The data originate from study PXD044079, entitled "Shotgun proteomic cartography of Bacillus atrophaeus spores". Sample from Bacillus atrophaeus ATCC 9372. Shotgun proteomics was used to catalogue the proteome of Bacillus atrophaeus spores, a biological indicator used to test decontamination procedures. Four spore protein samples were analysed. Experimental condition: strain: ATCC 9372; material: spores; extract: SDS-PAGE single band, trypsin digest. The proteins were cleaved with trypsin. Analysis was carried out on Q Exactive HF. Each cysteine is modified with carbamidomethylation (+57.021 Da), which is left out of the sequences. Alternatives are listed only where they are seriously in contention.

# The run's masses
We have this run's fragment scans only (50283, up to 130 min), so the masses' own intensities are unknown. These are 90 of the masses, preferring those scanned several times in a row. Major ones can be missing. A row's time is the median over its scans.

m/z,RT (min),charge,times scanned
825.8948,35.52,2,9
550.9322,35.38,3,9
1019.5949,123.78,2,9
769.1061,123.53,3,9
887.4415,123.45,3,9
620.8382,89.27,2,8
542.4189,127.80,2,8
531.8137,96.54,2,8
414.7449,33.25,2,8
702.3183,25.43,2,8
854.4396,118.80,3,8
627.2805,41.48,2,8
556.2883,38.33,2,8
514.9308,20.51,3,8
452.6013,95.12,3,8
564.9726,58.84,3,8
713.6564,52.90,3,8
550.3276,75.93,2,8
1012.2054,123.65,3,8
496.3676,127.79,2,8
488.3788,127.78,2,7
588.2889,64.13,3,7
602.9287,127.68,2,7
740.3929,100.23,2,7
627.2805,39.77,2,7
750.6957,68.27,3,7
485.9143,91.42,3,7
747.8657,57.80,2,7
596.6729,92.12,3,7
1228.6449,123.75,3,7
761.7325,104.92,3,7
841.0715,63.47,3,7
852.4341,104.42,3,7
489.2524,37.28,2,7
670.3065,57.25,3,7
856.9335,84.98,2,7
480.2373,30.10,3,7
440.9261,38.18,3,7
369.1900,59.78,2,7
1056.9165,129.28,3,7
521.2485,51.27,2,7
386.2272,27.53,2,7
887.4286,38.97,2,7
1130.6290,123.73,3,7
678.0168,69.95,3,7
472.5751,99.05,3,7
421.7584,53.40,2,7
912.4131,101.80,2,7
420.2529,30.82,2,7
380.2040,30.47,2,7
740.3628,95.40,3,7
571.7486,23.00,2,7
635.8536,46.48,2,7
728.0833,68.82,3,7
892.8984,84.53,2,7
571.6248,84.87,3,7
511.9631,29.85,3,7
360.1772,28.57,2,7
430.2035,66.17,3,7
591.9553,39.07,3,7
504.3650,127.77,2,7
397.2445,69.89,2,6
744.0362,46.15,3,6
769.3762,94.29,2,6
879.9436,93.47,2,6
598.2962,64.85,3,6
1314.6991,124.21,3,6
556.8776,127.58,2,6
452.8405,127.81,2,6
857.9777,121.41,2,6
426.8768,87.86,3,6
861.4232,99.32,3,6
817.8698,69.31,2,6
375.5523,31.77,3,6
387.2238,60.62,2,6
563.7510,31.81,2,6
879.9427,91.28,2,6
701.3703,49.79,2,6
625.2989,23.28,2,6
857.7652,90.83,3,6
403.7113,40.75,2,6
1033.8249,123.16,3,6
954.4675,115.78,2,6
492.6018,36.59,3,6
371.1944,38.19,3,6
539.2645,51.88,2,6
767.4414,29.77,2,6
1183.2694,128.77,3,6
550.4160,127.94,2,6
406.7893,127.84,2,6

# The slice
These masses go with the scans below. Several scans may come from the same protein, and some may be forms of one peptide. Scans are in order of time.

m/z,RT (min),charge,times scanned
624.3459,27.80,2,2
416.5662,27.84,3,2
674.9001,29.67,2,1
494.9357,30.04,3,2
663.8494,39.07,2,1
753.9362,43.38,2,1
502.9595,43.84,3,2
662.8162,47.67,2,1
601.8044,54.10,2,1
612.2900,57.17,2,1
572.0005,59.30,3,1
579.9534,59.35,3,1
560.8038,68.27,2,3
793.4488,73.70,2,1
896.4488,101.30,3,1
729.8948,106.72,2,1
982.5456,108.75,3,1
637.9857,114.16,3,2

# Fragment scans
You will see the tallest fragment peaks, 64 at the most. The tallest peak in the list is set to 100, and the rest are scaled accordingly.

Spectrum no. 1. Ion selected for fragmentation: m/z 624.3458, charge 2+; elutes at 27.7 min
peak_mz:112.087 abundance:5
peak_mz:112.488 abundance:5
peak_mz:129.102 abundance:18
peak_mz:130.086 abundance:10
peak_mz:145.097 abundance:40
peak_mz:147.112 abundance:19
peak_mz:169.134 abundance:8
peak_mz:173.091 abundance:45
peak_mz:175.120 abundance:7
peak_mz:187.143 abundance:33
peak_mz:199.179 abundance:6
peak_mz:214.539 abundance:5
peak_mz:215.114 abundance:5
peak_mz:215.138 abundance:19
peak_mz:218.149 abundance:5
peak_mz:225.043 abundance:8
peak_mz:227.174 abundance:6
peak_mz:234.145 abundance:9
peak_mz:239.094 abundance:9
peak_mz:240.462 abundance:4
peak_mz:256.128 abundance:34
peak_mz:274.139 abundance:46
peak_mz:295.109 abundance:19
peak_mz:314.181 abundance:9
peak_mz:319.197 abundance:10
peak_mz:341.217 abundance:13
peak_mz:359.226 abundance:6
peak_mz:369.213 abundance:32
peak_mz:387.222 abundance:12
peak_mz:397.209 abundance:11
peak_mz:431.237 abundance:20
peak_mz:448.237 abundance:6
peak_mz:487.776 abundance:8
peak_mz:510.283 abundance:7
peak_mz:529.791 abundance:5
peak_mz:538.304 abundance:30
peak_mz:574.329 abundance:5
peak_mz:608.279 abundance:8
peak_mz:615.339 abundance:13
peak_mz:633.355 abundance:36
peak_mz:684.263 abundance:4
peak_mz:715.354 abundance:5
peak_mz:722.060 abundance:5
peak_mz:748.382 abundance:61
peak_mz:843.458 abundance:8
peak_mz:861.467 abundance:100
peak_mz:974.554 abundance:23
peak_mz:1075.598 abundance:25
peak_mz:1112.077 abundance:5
Fragment assignments:
  147.112 y1
  218.149 y2
  319.197 y3
  448.237 y4
  633.355 y6
  748.382 y7
  861.467 y8
  431.237 y8++
  974.554 y9
  487.776 y9++
  1075.598 y10
  538.304 y10++
  173.091 b2
  274.139 b3
  387.222 b4
  615.339 b6
  129.102 y1-H2O
  130.086 y1-NH3
  843.458 y8-H2O
  529.791 y10-NH3++
  256.128 b3-H2O
  369.213 b4-H2O
  145.097 a2
  359.226 a4
  187.143 int TI-CO
  199.179 int II-CO
  215.138 int TI
  227.174 int II
Candidate: TATIIDGKETAK [confident, 99%]
Protein: Bifunctional protein FolD (folD, A0ABN3ZBN6)

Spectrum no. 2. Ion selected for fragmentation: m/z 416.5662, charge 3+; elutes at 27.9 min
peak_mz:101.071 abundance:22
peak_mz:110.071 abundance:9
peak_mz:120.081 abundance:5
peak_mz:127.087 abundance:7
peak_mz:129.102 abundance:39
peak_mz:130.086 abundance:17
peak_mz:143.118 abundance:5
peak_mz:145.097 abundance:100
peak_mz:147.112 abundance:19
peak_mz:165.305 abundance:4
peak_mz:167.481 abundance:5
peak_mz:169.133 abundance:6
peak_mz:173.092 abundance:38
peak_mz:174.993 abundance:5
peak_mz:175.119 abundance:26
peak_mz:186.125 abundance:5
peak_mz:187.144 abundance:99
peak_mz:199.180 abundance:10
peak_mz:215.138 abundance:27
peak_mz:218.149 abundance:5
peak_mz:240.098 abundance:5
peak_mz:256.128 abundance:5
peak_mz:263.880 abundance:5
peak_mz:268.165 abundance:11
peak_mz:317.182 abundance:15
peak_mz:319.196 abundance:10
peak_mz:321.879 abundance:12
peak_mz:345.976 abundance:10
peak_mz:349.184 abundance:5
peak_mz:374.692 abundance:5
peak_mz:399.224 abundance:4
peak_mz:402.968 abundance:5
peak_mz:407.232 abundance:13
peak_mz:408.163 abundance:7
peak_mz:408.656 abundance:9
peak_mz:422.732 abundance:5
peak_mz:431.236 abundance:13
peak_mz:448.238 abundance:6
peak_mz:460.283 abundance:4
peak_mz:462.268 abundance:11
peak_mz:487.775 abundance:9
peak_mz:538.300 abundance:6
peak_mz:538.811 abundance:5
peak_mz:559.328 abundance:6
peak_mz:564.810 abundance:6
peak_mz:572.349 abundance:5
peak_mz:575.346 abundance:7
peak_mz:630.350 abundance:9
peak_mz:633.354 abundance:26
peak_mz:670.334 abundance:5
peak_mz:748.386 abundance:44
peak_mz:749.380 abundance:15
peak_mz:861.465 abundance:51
The same neutral mass as scan 1, at another charge and at about the same time. The peaks in common include scan 1's y3, y4, y6, y7, y8, y8++, y9++ and y10++.
Fragment assignments:
  147.112 y1
  218.149 y2
  319.196 y3
  448.238 y4
  633.354 y6
  317.182 y6++
  748.386 y7
  374.692 y7++
  861.465 y8
  431.236 y8++
  487.775 y9++
  538.300 y10++
  173.092 b2
  129.102 y1-H2O
  130.086 y1-NH3
  564.810 y11-H2O++
  256.128 b3-H2O
  145.097 a2
  186.125 int GK
  187.144 int TI-CO
  215.138 int TI
  399.224 int IIDG
Candidate: TATIIDGKETAK [confident, 99%]
Protein: Bifunctional protein FolD (folD, A0ABN3ZBN6)

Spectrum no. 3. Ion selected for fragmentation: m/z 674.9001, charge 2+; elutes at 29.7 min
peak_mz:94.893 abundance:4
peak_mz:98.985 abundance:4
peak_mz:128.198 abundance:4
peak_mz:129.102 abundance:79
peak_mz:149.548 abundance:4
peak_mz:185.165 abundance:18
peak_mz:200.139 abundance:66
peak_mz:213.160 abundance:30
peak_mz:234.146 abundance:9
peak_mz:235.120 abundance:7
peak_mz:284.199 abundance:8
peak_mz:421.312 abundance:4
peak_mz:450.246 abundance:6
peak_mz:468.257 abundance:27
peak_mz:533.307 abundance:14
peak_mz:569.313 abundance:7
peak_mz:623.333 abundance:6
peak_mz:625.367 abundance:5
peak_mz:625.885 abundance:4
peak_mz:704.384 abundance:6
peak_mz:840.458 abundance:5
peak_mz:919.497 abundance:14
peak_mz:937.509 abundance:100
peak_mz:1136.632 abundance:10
Fragment assignments: none made
Candidate: no confident match

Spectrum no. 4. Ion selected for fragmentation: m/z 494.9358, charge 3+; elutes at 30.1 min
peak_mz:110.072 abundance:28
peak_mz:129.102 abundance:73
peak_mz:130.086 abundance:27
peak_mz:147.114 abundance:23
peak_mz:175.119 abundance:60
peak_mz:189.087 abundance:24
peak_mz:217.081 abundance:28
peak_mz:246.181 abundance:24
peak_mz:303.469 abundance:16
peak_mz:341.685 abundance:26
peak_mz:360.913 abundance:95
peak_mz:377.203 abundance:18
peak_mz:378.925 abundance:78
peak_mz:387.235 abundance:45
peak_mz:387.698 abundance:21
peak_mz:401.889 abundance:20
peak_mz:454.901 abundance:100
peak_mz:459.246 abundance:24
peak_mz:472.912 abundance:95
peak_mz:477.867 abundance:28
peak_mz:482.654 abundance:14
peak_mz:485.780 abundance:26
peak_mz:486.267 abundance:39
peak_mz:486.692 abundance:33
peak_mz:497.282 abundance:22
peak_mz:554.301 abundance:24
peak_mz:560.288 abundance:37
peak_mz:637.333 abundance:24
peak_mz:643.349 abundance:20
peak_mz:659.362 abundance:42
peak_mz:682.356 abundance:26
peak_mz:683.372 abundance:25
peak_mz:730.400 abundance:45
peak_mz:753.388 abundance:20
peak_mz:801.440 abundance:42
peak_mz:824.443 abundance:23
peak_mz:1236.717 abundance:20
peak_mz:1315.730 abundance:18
Fragment assignments:
  175.119 y1
  459.246 y3
  560.288 y4
  659.362 y5
  730.400 y6
  801.440 y7
  497.282 b5
  554.301 b6
  682.356 b7
  341.685 b7++
  377.203 b8++
  824.443 b9
  110.072 imm(H)
Candidate: RVSPGGQAAVTHFR [confident, 99%]
Protein: Pseudouridine synthase (BATR1942_02200, A0ABM5LU86)

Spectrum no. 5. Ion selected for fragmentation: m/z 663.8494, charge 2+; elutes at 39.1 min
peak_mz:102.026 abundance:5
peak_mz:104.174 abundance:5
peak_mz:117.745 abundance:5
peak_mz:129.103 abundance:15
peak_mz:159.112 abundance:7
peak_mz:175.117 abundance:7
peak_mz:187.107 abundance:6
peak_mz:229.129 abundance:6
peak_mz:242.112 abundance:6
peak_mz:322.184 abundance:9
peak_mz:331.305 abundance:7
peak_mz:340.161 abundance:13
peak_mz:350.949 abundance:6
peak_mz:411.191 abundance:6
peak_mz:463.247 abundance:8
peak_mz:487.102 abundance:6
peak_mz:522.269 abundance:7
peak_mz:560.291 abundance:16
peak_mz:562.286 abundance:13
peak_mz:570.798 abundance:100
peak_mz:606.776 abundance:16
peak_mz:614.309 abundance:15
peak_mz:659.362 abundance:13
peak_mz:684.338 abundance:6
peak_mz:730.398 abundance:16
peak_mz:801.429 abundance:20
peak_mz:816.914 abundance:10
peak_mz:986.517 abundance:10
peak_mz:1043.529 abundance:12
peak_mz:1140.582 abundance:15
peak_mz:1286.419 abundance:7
Relative to scan 4, the neutral mass is about 156.10 Da lighter. The peaks in common include that scan's y1, y4, y5, y6 and y7.
Fragment assignments:
  175.117 y1
  322.184 y2
  560.291 y4
  659.362 y5
  730.398 y6
  801.429 y7
  986.517 y9
  1043.529 y10
  522.269 y10++
  1140.582 y11
  570.798 y11++
  614.309 y12++
  187.107 b2
  562.286 y11-NH3++
  159.112 a2
  242.112 int SPG
  340.161 int PGGQ
Candidate: VSPGGQAAVTHFR [confident, 99%]
Protein: Pseudouridine synthase (BATR1942_02200, A0ABM5LU86)

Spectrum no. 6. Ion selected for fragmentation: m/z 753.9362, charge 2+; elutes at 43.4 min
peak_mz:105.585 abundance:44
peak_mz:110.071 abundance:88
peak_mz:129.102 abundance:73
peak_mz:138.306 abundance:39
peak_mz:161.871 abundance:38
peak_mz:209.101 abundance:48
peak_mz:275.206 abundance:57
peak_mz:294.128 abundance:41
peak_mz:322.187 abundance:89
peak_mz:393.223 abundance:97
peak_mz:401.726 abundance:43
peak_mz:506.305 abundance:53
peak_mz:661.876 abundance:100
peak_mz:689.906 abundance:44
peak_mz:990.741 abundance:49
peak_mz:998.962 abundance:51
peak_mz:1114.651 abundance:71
Fragment assignments:
  275.206 y2
  1114.651 y9
  661.876 y11++
  322.187 b3
  393.223 b4
  506.305 b5
  129.102 y1-H2O
  209.101 int AH
  110.071 imm(H)
Candidate: LAHAILDQQLEKK [probable, 90%]
Protein: Pseudouridine synthase (BATR1942_02200, A0ABM5LU86)

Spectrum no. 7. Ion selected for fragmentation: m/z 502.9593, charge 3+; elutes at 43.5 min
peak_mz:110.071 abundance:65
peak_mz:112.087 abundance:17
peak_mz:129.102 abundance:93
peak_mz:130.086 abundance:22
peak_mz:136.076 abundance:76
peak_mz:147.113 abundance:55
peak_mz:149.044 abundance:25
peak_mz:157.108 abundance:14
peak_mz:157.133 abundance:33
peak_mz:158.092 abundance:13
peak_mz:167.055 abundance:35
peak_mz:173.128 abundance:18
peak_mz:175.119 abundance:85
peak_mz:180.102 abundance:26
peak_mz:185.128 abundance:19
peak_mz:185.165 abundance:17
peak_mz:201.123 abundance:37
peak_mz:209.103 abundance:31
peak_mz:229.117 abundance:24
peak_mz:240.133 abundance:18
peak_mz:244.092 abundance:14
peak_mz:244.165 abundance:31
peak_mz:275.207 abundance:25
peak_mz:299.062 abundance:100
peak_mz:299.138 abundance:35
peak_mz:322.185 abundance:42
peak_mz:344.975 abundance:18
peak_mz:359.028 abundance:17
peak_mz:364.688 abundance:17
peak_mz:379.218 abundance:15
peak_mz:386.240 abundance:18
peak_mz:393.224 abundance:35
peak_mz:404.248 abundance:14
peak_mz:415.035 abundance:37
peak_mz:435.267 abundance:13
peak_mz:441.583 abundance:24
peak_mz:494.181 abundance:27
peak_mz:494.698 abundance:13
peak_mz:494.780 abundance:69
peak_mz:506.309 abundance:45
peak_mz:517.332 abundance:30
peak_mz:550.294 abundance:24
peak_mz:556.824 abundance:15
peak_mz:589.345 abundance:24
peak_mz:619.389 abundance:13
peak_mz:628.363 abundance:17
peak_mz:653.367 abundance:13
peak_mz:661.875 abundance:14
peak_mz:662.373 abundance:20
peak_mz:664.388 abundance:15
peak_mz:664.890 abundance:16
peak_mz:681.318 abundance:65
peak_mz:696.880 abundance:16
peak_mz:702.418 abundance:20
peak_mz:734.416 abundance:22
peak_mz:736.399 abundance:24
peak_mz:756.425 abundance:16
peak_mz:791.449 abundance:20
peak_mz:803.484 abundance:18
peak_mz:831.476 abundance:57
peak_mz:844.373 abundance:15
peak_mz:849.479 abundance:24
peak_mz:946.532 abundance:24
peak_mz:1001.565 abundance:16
The same neutral mass as scan 6, at another charge and at about the same time. Shared peaks include that scan's b3, b4, b5, y2 and y11++.
Fragment assignments:
  147.113 y1
  275.207 y2
  404.248 y3
  517.332 y4
  1001.565 y8
  661.875 y11++
  441.583 y11+++
  185.128 b2
  322.185 b3
  393.224 b4
  506.309 b5
  619.389 b6
  734.416 b7
  129.102 y1-H2O
  130.086 y1-NH3
  386.240 y3-H2O
  628.363 y5-NH3
  756.425 y6-NH3
  653.367 y11-NH3++
  157.133 a2
  435.267 int HAIL
  110.071 imm(H)
  662.373 y11++ M+1
Candidate: LAHAILDQQLEKK [confident, 99%]
Protein: Pseudouridine synthase (BATR1942_02200, A0ABM5LU86)

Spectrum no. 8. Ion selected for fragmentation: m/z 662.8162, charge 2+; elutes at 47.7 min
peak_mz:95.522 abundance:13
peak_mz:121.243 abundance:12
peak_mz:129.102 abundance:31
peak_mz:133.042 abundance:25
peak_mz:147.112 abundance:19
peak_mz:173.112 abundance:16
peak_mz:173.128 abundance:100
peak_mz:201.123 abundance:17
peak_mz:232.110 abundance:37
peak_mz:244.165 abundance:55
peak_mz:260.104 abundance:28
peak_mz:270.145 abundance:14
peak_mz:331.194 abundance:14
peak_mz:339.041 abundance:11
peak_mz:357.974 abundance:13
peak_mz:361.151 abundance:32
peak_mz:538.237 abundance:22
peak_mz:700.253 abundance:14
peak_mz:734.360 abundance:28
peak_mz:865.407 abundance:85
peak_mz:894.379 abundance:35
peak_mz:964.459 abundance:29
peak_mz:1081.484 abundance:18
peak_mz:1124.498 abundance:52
Fragment assignments:
  147.112 y1
  734.360 y7
  865.407 y8
  964.459 y9
  1124.498 y10
  201.123 b2
  361.151 b3
  129.102 y1-H2O
  173.128 a2
  232.110 int VC-CO
  260.104 int VC
  133.042 imm(C(cam))
Candidate: TVCVMANDSTVK [probable, 90%]
Protein: Propionyl-CoA carboxylase (BATR1942_07155, A0ABM5LWY5)

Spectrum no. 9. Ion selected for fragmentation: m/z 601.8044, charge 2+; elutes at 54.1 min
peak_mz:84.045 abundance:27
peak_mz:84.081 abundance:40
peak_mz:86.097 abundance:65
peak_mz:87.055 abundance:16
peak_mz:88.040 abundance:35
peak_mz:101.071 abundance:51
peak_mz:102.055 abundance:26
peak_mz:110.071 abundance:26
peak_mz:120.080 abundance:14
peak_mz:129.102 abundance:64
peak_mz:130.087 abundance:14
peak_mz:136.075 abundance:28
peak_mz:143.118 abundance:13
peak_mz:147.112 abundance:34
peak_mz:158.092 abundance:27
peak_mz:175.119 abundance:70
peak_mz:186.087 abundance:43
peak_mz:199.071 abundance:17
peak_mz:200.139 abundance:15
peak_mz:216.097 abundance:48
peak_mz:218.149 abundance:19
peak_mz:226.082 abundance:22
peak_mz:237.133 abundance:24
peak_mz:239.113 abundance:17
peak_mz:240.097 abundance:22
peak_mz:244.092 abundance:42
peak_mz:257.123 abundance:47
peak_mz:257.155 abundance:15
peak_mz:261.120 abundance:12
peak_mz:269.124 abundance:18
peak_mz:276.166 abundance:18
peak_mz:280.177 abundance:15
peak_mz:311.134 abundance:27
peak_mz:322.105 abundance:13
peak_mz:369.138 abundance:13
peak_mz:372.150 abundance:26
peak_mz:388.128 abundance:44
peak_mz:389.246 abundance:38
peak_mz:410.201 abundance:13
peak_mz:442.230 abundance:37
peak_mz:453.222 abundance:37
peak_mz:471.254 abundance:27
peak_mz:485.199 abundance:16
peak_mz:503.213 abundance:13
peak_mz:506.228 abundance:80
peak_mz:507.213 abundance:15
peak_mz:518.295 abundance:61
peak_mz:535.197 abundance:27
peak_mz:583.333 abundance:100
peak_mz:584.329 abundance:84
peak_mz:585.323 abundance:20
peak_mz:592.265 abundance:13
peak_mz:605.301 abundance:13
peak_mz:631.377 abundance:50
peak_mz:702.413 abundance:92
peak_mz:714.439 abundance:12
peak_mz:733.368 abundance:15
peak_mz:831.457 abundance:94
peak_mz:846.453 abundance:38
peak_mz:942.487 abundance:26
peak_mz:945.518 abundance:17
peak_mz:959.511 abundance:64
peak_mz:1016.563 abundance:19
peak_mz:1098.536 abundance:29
Fragment assignments:
  175.119 y1
  276.166 y2
  389.246 y3
  518.295 y4
  631.377 y5
  702.413 y6
  831.457 y7
  959.511 y8
  244.092 b2
  372.150 b3
  158.092 y1-NH3
  942.487 y8-NH3
  471.254 y8-H2O++
  226.082 b2-H2O
  87.055 a1
  216.097 a2
  442.230 int QEAI
  84.045 imm(E-H2O)
  86.097 imm(L/I)
  101.071 imm(Q)
  102.055 imm(E)
Candidate: NEQEAIELTR [confident, 99%]
Protein: Propionyl-CoA carboxylase (BATR1942_07155, A0ABM5LWY5)
Apparently also in the isolation window: NAAVIQTDIEK [z=2] - y1 147.112, b2 186.087, b3 257.123, y6 733.368, y7 846.453, y8 945.518, y9 1016.563

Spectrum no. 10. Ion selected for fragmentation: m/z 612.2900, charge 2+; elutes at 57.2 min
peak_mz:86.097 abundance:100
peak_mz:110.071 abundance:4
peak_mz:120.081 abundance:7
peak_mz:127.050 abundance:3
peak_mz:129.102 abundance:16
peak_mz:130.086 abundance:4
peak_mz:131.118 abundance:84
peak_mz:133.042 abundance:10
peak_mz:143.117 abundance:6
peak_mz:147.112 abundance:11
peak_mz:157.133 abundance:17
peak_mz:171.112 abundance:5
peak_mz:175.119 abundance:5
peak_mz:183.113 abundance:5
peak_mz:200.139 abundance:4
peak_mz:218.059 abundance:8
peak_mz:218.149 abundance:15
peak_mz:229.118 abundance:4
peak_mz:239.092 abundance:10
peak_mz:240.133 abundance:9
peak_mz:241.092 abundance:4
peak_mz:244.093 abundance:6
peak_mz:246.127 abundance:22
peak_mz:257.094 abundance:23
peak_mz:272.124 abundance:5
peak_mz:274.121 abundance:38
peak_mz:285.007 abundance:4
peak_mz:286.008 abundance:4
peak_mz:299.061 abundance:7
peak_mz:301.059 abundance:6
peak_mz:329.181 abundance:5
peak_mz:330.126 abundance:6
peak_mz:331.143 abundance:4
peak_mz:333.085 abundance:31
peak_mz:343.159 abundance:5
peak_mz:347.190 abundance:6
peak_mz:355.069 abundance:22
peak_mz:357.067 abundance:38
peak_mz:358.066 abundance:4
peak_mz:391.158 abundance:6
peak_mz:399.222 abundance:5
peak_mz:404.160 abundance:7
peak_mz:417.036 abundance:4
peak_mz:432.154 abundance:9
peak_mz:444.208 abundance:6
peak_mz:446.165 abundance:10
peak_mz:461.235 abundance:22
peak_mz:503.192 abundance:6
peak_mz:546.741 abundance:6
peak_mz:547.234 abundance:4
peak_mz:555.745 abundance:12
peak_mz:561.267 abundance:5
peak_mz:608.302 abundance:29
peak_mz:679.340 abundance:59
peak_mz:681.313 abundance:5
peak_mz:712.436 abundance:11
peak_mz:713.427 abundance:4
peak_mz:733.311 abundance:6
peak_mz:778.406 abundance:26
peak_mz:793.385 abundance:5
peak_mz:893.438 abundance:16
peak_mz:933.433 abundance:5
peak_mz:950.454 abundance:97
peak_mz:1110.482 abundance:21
Fragment assignments:
  147.112 y1
  218.149 y2
  347.190 y3
  461.235 y4
  608.302 y5
  679.340 y6
  778.406 y7
  893.438 y8
  950.454 y9
  1110.482 y10
  555.745 y10++
  274.121 b2
  331.143 b3
  446.165 b4
  129.102 y1-H2O
  130.086 y1-NH3
  200.139 y2-H2O
  329.181 y3-H2O
  444.208 y4-NH3
  933.433 y9-NH3
  546.741 y10-H2O++
  547.234 y10-NH3++
  246.127 a2
  143.117 int VA-CO
  171.112 int VA
  218.059 int CG
  244.093 int NE
  272.124 int GDV
  333.085 int CGD
  343.159 int GDVA
  391.158 int FNE
  432.154 int CGDV
  86.097 imm(L/I)
  120.081 imm(F)
  133.042 imm(C(cam))
Candidate: LCGDVAFNEAK [confident, 99%]
Protein: Bifunctional protein FolD (folD, A0ABN3ZBN6)

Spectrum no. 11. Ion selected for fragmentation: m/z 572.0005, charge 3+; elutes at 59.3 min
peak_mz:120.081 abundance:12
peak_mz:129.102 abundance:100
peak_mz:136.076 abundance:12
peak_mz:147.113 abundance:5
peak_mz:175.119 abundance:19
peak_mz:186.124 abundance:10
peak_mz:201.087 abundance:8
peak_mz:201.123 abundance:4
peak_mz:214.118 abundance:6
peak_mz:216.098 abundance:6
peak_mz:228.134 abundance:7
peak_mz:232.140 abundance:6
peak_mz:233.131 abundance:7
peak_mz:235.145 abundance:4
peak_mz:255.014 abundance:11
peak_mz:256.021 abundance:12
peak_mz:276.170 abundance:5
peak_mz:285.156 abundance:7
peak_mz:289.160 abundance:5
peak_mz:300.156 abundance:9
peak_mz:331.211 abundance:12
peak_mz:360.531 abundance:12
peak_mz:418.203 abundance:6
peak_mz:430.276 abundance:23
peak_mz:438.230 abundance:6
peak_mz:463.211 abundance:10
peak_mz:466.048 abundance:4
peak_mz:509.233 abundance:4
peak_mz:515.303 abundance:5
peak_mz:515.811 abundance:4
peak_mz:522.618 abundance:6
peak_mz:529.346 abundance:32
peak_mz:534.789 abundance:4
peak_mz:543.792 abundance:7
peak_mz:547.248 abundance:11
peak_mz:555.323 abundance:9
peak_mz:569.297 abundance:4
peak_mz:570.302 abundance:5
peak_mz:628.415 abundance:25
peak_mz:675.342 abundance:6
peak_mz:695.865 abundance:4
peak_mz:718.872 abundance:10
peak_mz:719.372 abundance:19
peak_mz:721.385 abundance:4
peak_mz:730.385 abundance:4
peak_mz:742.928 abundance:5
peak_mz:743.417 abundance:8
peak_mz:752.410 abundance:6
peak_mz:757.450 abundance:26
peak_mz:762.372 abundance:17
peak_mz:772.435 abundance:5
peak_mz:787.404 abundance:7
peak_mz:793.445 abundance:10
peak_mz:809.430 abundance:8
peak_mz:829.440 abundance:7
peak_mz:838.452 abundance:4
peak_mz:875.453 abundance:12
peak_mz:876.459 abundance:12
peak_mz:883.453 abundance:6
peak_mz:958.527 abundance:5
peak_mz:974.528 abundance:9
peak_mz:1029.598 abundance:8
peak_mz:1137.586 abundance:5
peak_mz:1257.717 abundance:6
Fragment assignments:
  175.119 y1
  232.140 y2
  331.211 y3
  430.276 y4
  529.346 y5
  628.415 y6
  757.450 y7
  1029.598 y10
  515.303 y10++
  1257.717 y12
  742.928 y14++
  793.445 y15++
  829.440 b8
  543.792 b10++
  534.789 b10-H2O++
Candidate: KTNIDLSGKEVVVVGR [confident, 99%]
Protein: Bifunctional protein FolD (folD, A0ABN3ZBN6)
Apparently also in the isolation window: FKAEVYVLSKEEGGR [z=3] - b2 276.170, y3 289.160, y4 418.203, y5 547.248, y6 675.342, y7 762.372, y8 875.453, y9 974.528, y10 1137.586

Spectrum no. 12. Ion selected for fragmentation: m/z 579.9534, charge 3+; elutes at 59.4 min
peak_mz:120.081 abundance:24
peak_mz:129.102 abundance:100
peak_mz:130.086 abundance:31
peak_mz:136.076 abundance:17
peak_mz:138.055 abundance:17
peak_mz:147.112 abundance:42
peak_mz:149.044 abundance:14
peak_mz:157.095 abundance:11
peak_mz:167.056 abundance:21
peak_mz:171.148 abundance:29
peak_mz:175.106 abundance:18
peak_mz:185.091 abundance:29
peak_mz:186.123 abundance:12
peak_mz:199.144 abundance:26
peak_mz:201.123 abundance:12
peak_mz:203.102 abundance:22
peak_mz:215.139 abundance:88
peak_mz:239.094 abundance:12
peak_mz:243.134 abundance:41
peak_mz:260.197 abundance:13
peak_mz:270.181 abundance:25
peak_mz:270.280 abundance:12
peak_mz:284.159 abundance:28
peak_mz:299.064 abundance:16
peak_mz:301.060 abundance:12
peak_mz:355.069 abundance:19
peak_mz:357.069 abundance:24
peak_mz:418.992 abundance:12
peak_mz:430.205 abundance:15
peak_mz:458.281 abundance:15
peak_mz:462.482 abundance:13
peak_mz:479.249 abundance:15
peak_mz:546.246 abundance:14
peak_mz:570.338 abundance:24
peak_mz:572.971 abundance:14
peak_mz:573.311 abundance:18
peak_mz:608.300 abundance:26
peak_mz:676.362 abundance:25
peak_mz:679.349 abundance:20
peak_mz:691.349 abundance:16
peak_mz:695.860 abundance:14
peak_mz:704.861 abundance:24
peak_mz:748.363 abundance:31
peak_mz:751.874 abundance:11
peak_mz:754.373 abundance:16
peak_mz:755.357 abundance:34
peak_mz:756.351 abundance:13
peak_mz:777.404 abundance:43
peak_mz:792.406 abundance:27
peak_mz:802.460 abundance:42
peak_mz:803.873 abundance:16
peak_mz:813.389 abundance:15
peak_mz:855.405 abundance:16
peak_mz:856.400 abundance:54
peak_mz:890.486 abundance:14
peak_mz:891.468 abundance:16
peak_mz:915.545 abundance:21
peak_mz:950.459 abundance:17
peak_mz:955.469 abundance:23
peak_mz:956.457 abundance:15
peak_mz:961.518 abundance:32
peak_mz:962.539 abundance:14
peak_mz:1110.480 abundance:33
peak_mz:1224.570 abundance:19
Compared with scan 10, the neutral mass is about 514.27 Da heavier. Shared peaks include scan 10's y1, y5, y6, y9 and y10.
Fragment assignments:
  147.112 y1
  608.300 y5
  679.349 y6
  950.459 y9
  1110.480 y10
  704.861 y13++
  748.363 y14++
  243.134 b2
  129.102 y1-H2O
  130.086 y1-NH3
  201.123 y2-NH3
  803.873 y15-H2O++
  215.139 a2
  120.081 imm(F)
Candidate: LESGKLCGDVAFNEAK [probable, 90%]
Protein: Bifunctional protein FolD (folD, A0ABN3ZBN6)

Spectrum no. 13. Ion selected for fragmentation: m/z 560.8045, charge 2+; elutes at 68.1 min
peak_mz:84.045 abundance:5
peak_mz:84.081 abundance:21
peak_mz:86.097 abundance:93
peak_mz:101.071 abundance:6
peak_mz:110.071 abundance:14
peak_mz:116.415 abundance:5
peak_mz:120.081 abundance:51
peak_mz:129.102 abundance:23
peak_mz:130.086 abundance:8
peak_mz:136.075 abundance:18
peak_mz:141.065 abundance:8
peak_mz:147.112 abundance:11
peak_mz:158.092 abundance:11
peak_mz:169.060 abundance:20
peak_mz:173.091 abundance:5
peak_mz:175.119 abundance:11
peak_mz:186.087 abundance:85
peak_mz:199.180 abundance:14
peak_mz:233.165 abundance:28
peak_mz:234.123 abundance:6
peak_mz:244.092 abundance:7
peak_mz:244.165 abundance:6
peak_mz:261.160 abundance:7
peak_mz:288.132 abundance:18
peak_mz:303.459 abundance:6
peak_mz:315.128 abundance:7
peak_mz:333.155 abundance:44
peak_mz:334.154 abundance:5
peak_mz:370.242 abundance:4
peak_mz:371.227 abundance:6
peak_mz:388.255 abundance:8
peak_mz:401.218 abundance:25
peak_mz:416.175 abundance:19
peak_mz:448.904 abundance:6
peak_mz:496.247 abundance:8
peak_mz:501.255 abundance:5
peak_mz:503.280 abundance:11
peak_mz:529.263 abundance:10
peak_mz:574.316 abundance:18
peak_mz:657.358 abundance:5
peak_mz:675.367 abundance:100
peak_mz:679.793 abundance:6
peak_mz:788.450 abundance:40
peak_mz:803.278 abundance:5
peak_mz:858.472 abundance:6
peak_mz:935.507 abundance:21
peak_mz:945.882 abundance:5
Fragment assignments:
  147.112 y1
  388.255 y3
  503.280 y4
  574.316 y5
  675.367 y6
  788.450 y7
  935.507 y8
  186.087 b2
  333.155 b3
  129.102 y1-H2O
  130.086 y1-NH3
  370.242 y3-H2O
  371.227 y3-NH3
  657.358 y6-H2O
  169.060 b2-NH3
  158.092 a2
  173.091 int TA
  233.165 int FI-CO
  244.092 int DQ
  261.160 int FI
  315.128 int ADQ
  416.175 int TADQ
  84.045 imm(Q-NH3)
  84.081 imm(K-NH3)
  86.097 imm(L/I)
  101.071 imm(Q)
  120.081 imm(F)
Candidate: ANFITADQIK [confident, 99%]
Protein: Bifunctional protein FolD (folD, A0ABN3ZBN6)

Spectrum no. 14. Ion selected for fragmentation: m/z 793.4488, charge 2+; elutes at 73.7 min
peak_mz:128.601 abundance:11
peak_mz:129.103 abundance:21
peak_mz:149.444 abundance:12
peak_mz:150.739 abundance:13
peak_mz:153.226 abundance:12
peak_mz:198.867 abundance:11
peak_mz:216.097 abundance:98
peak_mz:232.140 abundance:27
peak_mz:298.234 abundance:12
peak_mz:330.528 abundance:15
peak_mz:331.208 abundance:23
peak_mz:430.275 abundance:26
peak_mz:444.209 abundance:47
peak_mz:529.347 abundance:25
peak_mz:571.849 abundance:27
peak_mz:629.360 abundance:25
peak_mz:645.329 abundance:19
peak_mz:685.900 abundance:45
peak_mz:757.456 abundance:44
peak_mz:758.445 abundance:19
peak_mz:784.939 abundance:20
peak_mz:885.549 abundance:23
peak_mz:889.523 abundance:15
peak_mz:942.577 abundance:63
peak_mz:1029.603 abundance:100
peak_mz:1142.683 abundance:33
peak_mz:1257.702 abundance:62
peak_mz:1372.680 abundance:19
Compared with scan 11, the neutral mass is about 128.10 Da lighter. The peaks in common include that scan's y2, y3, y4, y5, y7, y10 and y12.
Fragment assignments:
  232.140 y2
  331.208 y3
  430.275 y4
  529.347 y5
  757.456 y7
  885.549 y8
  942.577 y9
  1029.603 y10
  1142.683 y11
  571.849 y11++
  1257.702 y12
  629.360 y12++
  685.900 y13++
  216.097 b2
  444.209 b4
  784.939 precursor-NH3++
Candidate: TNIDLSGKEVVVVGR [confident, 99%]
Protein: Bifunctional protein FolD (folD, A0ABN3ZBN6)

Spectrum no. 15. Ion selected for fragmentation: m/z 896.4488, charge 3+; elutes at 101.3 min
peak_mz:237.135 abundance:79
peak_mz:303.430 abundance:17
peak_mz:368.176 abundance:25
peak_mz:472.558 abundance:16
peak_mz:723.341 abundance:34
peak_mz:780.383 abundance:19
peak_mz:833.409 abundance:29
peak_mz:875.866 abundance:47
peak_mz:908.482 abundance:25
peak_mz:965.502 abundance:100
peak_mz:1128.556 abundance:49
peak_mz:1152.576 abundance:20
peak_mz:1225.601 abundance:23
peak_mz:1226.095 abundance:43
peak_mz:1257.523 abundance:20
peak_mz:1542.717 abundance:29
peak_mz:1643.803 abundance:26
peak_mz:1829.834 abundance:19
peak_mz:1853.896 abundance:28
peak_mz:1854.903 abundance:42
Fragment assignments:
  908.482 y8
  965.502 y9
  1128.556 y10
  1542.717 y14
  1643.803 y15
  1853.896 y17
  1225.601 y23++
  237.135 b2
  368.176 b3
  833.409 b8
  723.341 b14++
  1226.095 y23++ M+1
  1854.903 y17 M+1
Candidate: VHMASIGHPLTGDELYGGSTFILDR selected as M+1 [probable, 90%]
Protein: Pseudouridine synthase (BATR1942_02200, A0ABM5LU86)

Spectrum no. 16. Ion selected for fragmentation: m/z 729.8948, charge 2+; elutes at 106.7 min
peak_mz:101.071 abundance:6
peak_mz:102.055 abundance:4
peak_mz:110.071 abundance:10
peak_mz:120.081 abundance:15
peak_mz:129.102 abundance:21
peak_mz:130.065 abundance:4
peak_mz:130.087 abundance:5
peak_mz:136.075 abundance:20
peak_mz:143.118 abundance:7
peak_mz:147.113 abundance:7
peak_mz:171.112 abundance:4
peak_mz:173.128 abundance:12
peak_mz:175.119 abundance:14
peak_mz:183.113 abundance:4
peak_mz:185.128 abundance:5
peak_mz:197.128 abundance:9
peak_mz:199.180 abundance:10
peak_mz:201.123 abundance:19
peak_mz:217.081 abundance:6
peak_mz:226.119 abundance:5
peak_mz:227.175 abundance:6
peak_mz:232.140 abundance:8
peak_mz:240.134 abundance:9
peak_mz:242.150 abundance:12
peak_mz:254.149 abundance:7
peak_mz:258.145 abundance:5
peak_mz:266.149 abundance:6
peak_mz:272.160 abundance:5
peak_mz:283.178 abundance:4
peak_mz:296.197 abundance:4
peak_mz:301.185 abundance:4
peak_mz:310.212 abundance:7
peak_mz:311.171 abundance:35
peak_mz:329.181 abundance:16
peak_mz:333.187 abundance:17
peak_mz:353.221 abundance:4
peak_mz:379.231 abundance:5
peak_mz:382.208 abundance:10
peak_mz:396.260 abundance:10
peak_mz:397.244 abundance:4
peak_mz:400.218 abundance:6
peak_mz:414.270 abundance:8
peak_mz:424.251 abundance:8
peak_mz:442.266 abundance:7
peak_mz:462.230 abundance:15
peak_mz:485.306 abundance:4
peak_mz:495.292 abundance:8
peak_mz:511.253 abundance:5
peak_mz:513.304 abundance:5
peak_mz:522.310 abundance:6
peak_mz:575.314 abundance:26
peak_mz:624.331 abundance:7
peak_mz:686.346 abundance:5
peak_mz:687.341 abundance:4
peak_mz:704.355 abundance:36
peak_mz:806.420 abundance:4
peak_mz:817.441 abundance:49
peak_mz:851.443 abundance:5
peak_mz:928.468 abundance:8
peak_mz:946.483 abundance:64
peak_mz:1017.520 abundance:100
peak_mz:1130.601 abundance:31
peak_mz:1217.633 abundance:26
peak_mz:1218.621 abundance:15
Fragment assignments:
  175.119 y1
  232.140 y2
  333.187 y3
  462.230 y4
  575.314 y5
  704.355 y6
  817.441 y7
  946.483 y8
  1017.520 y9
  1130.601 y10
  1217.633 y11
  242.150 b3
  329.181 b4
  442.266 b5
  513.304 b6
  686.346 y6-H2O
  400.218 y7-H2O++
  928.468 y8-H2O
  311.171 b4-H2O
  424.251 b5-H2O
  495.292 b6-H2O
  624.331 b7-H2O
  101.071 a2
  301.185 a4
  414.270 a5
  485.306 a6
  143.118 int GL-CO
  171.112 int GL
  173.128 int LS-CO
  183.113 int LS-H2O
  185.128 int LA
  201.123 int LS
  240.134 int GLS-H2O
  254.149 int SLA-H2O
  258.145 int GLS
  272.160 int SLA
  102.055 imm(E)
Candidate: AGLSLAELELETGR [confident, 99%]
Protein: Pseudouridine synthase (BATR1942_02200, A0ABM5LU86)

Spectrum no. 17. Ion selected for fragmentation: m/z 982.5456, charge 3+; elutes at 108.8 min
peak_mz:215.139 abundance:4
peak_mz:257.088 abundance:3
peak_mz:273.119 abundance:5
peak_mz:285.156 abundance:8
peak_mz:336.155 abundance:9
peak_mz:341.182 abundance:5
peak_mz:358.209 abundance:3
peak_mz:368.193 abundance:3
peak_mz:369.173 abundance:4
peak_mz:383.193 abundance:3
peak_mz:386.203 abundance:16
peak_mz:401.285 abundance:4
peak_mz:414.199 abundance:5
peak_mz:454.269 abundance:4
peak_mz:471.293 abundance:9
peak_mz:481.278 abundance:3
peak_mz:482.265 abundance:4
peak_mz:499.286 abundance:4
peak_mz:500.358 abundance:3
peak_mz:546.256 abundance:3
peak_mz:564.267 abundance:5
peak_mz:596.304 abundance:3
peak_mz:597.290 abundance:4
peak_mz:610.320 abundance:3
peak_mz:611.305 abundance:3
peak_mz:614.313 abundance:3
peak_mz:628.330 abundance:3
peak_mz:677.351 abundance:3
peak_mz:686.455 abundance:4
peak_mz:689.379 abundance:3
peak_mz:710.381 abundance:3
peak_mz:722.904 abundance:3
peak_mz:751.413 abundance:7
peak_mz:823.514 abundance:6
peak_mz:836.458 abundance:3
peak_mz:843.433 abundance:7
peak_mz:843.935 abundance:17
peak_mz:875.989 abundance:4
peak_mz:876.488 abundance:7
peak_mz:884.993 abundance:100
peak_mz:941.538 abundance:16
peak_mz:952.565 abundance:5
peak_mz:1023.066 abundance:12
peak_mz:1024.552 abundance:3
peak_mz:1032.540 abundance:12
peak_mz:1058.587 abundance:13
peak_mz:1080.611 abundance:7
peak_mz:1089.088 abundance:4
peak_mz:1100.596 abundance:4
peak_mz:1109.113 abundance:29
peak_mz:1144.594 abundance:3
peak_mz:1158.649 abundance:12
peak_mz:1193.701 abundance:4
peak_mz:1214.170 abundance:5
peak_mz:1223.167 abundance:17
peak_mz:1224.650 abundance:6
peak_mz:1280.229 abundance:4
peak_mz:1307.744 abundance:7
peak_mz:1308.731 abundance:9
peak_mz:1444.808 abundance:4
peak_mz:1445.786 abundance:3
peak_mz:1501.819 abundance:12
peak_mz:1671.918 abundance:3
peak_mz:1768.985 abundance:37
Fragment assignments: none made
Candidate: unidentified
Several fragments fit a peptide of similar m/z: LTNGIEVTAYIPGIGHNLQEHSVVLIR [z=3] - b2 215.139, b4 386.203, y3 401.285, b5 499.286, y4 500.358, b6 628.330, y6 686.455, y7 823.514, y9 1080.611, y10 1193.701, y11 1307.744, y12 1444.808, y13 1501.819, y16 1768.985

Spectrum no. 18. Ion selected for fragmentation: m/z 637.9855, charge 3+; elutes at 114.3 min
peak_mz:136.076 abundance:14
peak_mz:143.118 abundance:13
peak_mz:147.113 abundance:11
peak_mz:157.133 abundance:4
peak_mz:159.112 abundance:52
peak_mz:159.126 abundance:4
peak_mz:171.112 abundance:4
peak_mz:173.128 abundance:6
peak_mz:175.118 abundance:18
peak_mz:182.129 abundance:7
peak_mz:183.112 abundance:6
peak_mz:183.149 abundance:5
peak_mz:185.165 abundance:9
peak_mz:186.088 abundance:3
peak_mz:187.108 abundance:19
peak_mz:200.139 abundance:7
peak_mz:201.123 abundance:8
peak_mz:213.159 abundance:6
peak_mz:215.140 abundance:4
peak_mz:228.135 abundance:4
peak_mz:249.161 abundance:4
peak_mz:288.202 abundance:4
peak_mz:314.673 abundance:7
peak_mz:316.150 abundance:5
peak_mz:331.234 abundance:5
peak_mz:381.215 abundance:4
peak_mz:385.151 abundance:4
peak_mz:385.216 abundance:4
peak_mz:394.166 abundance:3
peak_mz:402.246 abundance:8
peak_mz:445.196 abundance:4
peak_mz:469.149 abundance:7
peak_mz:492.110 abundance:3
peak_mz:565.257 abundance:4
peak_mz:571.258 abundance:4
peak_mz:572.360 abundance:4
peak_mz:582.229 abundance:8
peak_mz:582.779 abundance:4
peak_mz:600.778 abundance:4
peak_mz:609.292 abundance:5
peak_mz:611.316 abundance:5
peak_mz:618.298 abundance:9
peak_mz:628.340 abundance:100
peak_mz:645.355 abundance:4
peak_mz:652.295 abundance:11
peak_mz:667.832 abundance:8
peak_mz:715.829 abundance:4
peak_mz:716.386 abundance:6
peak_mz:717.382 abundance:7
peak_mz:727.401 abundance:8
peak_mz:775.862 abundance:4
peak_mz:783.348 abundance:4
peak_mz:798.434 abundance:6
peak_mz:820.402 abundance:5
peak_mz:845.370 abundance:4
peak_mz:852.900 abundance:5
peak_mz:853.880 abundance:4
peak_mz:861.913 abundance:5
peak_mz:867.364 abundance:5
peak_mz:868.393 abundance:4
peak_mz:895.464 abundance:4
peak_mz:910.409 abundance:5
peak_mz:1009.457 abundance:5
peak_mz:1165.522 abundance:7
Fragment assignments: none made
Candidate: unassigned

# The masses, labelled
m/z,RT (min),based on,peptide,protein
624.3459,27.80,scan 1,TATIIDGKETAK,folD
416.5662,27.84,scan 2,TATIIDGKETAK,folD
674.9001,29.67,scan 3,unknown,-
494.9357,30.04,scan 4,RVSPGGQAAVTHFR,Pseudouridine synthase (A0ABM5LU86)
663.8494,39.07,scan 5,VSPGGQAAVTHFR,Pseudouridine synthase (A0ABM5LU86)
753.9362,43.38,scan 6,LAHAILDQQLEKK,Pseudouridine synthase (A0ABM5LU86)
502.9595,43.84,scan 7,LAHAILDQQLEKK,Pseudouridine synthase (A0ABM5LU86)
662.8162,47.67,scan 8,TVCVMANDSTVK,Propionyl-CoA carboxylase (A0ABM5LWY5)
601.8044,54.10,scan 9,NEQEAIELTR,Propionyl-CoA carboxylase (A0ABM5LWY5)
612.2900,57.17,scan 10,LCGDVAFNEAK,folD
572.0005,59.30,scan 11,KTNIDLSGKEVVVVGR,folD
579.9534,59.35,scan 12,LESGKLCGDVAFNEAK,folD
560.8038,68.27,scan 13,ANFITADQIK,folD
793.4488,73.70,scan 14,TNIDLSGKEVVVVGR,folD
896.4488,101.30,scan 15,VHMASIGHPLTGDELYGGSTFILDR selected as M+1,Pseudouridine synthase (A0ABM5LU86)
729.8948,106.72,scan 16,AGLSLAELELETGR,Pseudouridine synthase (A0ABM5LU86)
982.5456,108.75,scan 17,unknown,-
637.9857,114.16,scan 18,unknown,-

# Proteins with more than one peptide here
- Scans 1, 2, 10, 11, 12, 13 and 14: 6 peptides of Bifunctional protein FolD (folD, A0ABN3ZBN6). These scans cover residues 2-13, 151-166, 212-221 and 234-249 of its 283 residues.
- Scans 4, 5, 6, 7, 15 and 16: 5 peptides of Pseudouridine synthase (BATR1942_02200, A0ABM5LU86). These scans cover residues 152-164, 200-213, 221-234 and 240-264 of its 303 residues.
- Scans 8 and 9: 2 peptides of Propionyl-CoA carboxylase (BATR1942_07155, A0ABM5LWY5). These scans cover residues 77-88 and 225-234 of its 509 residues.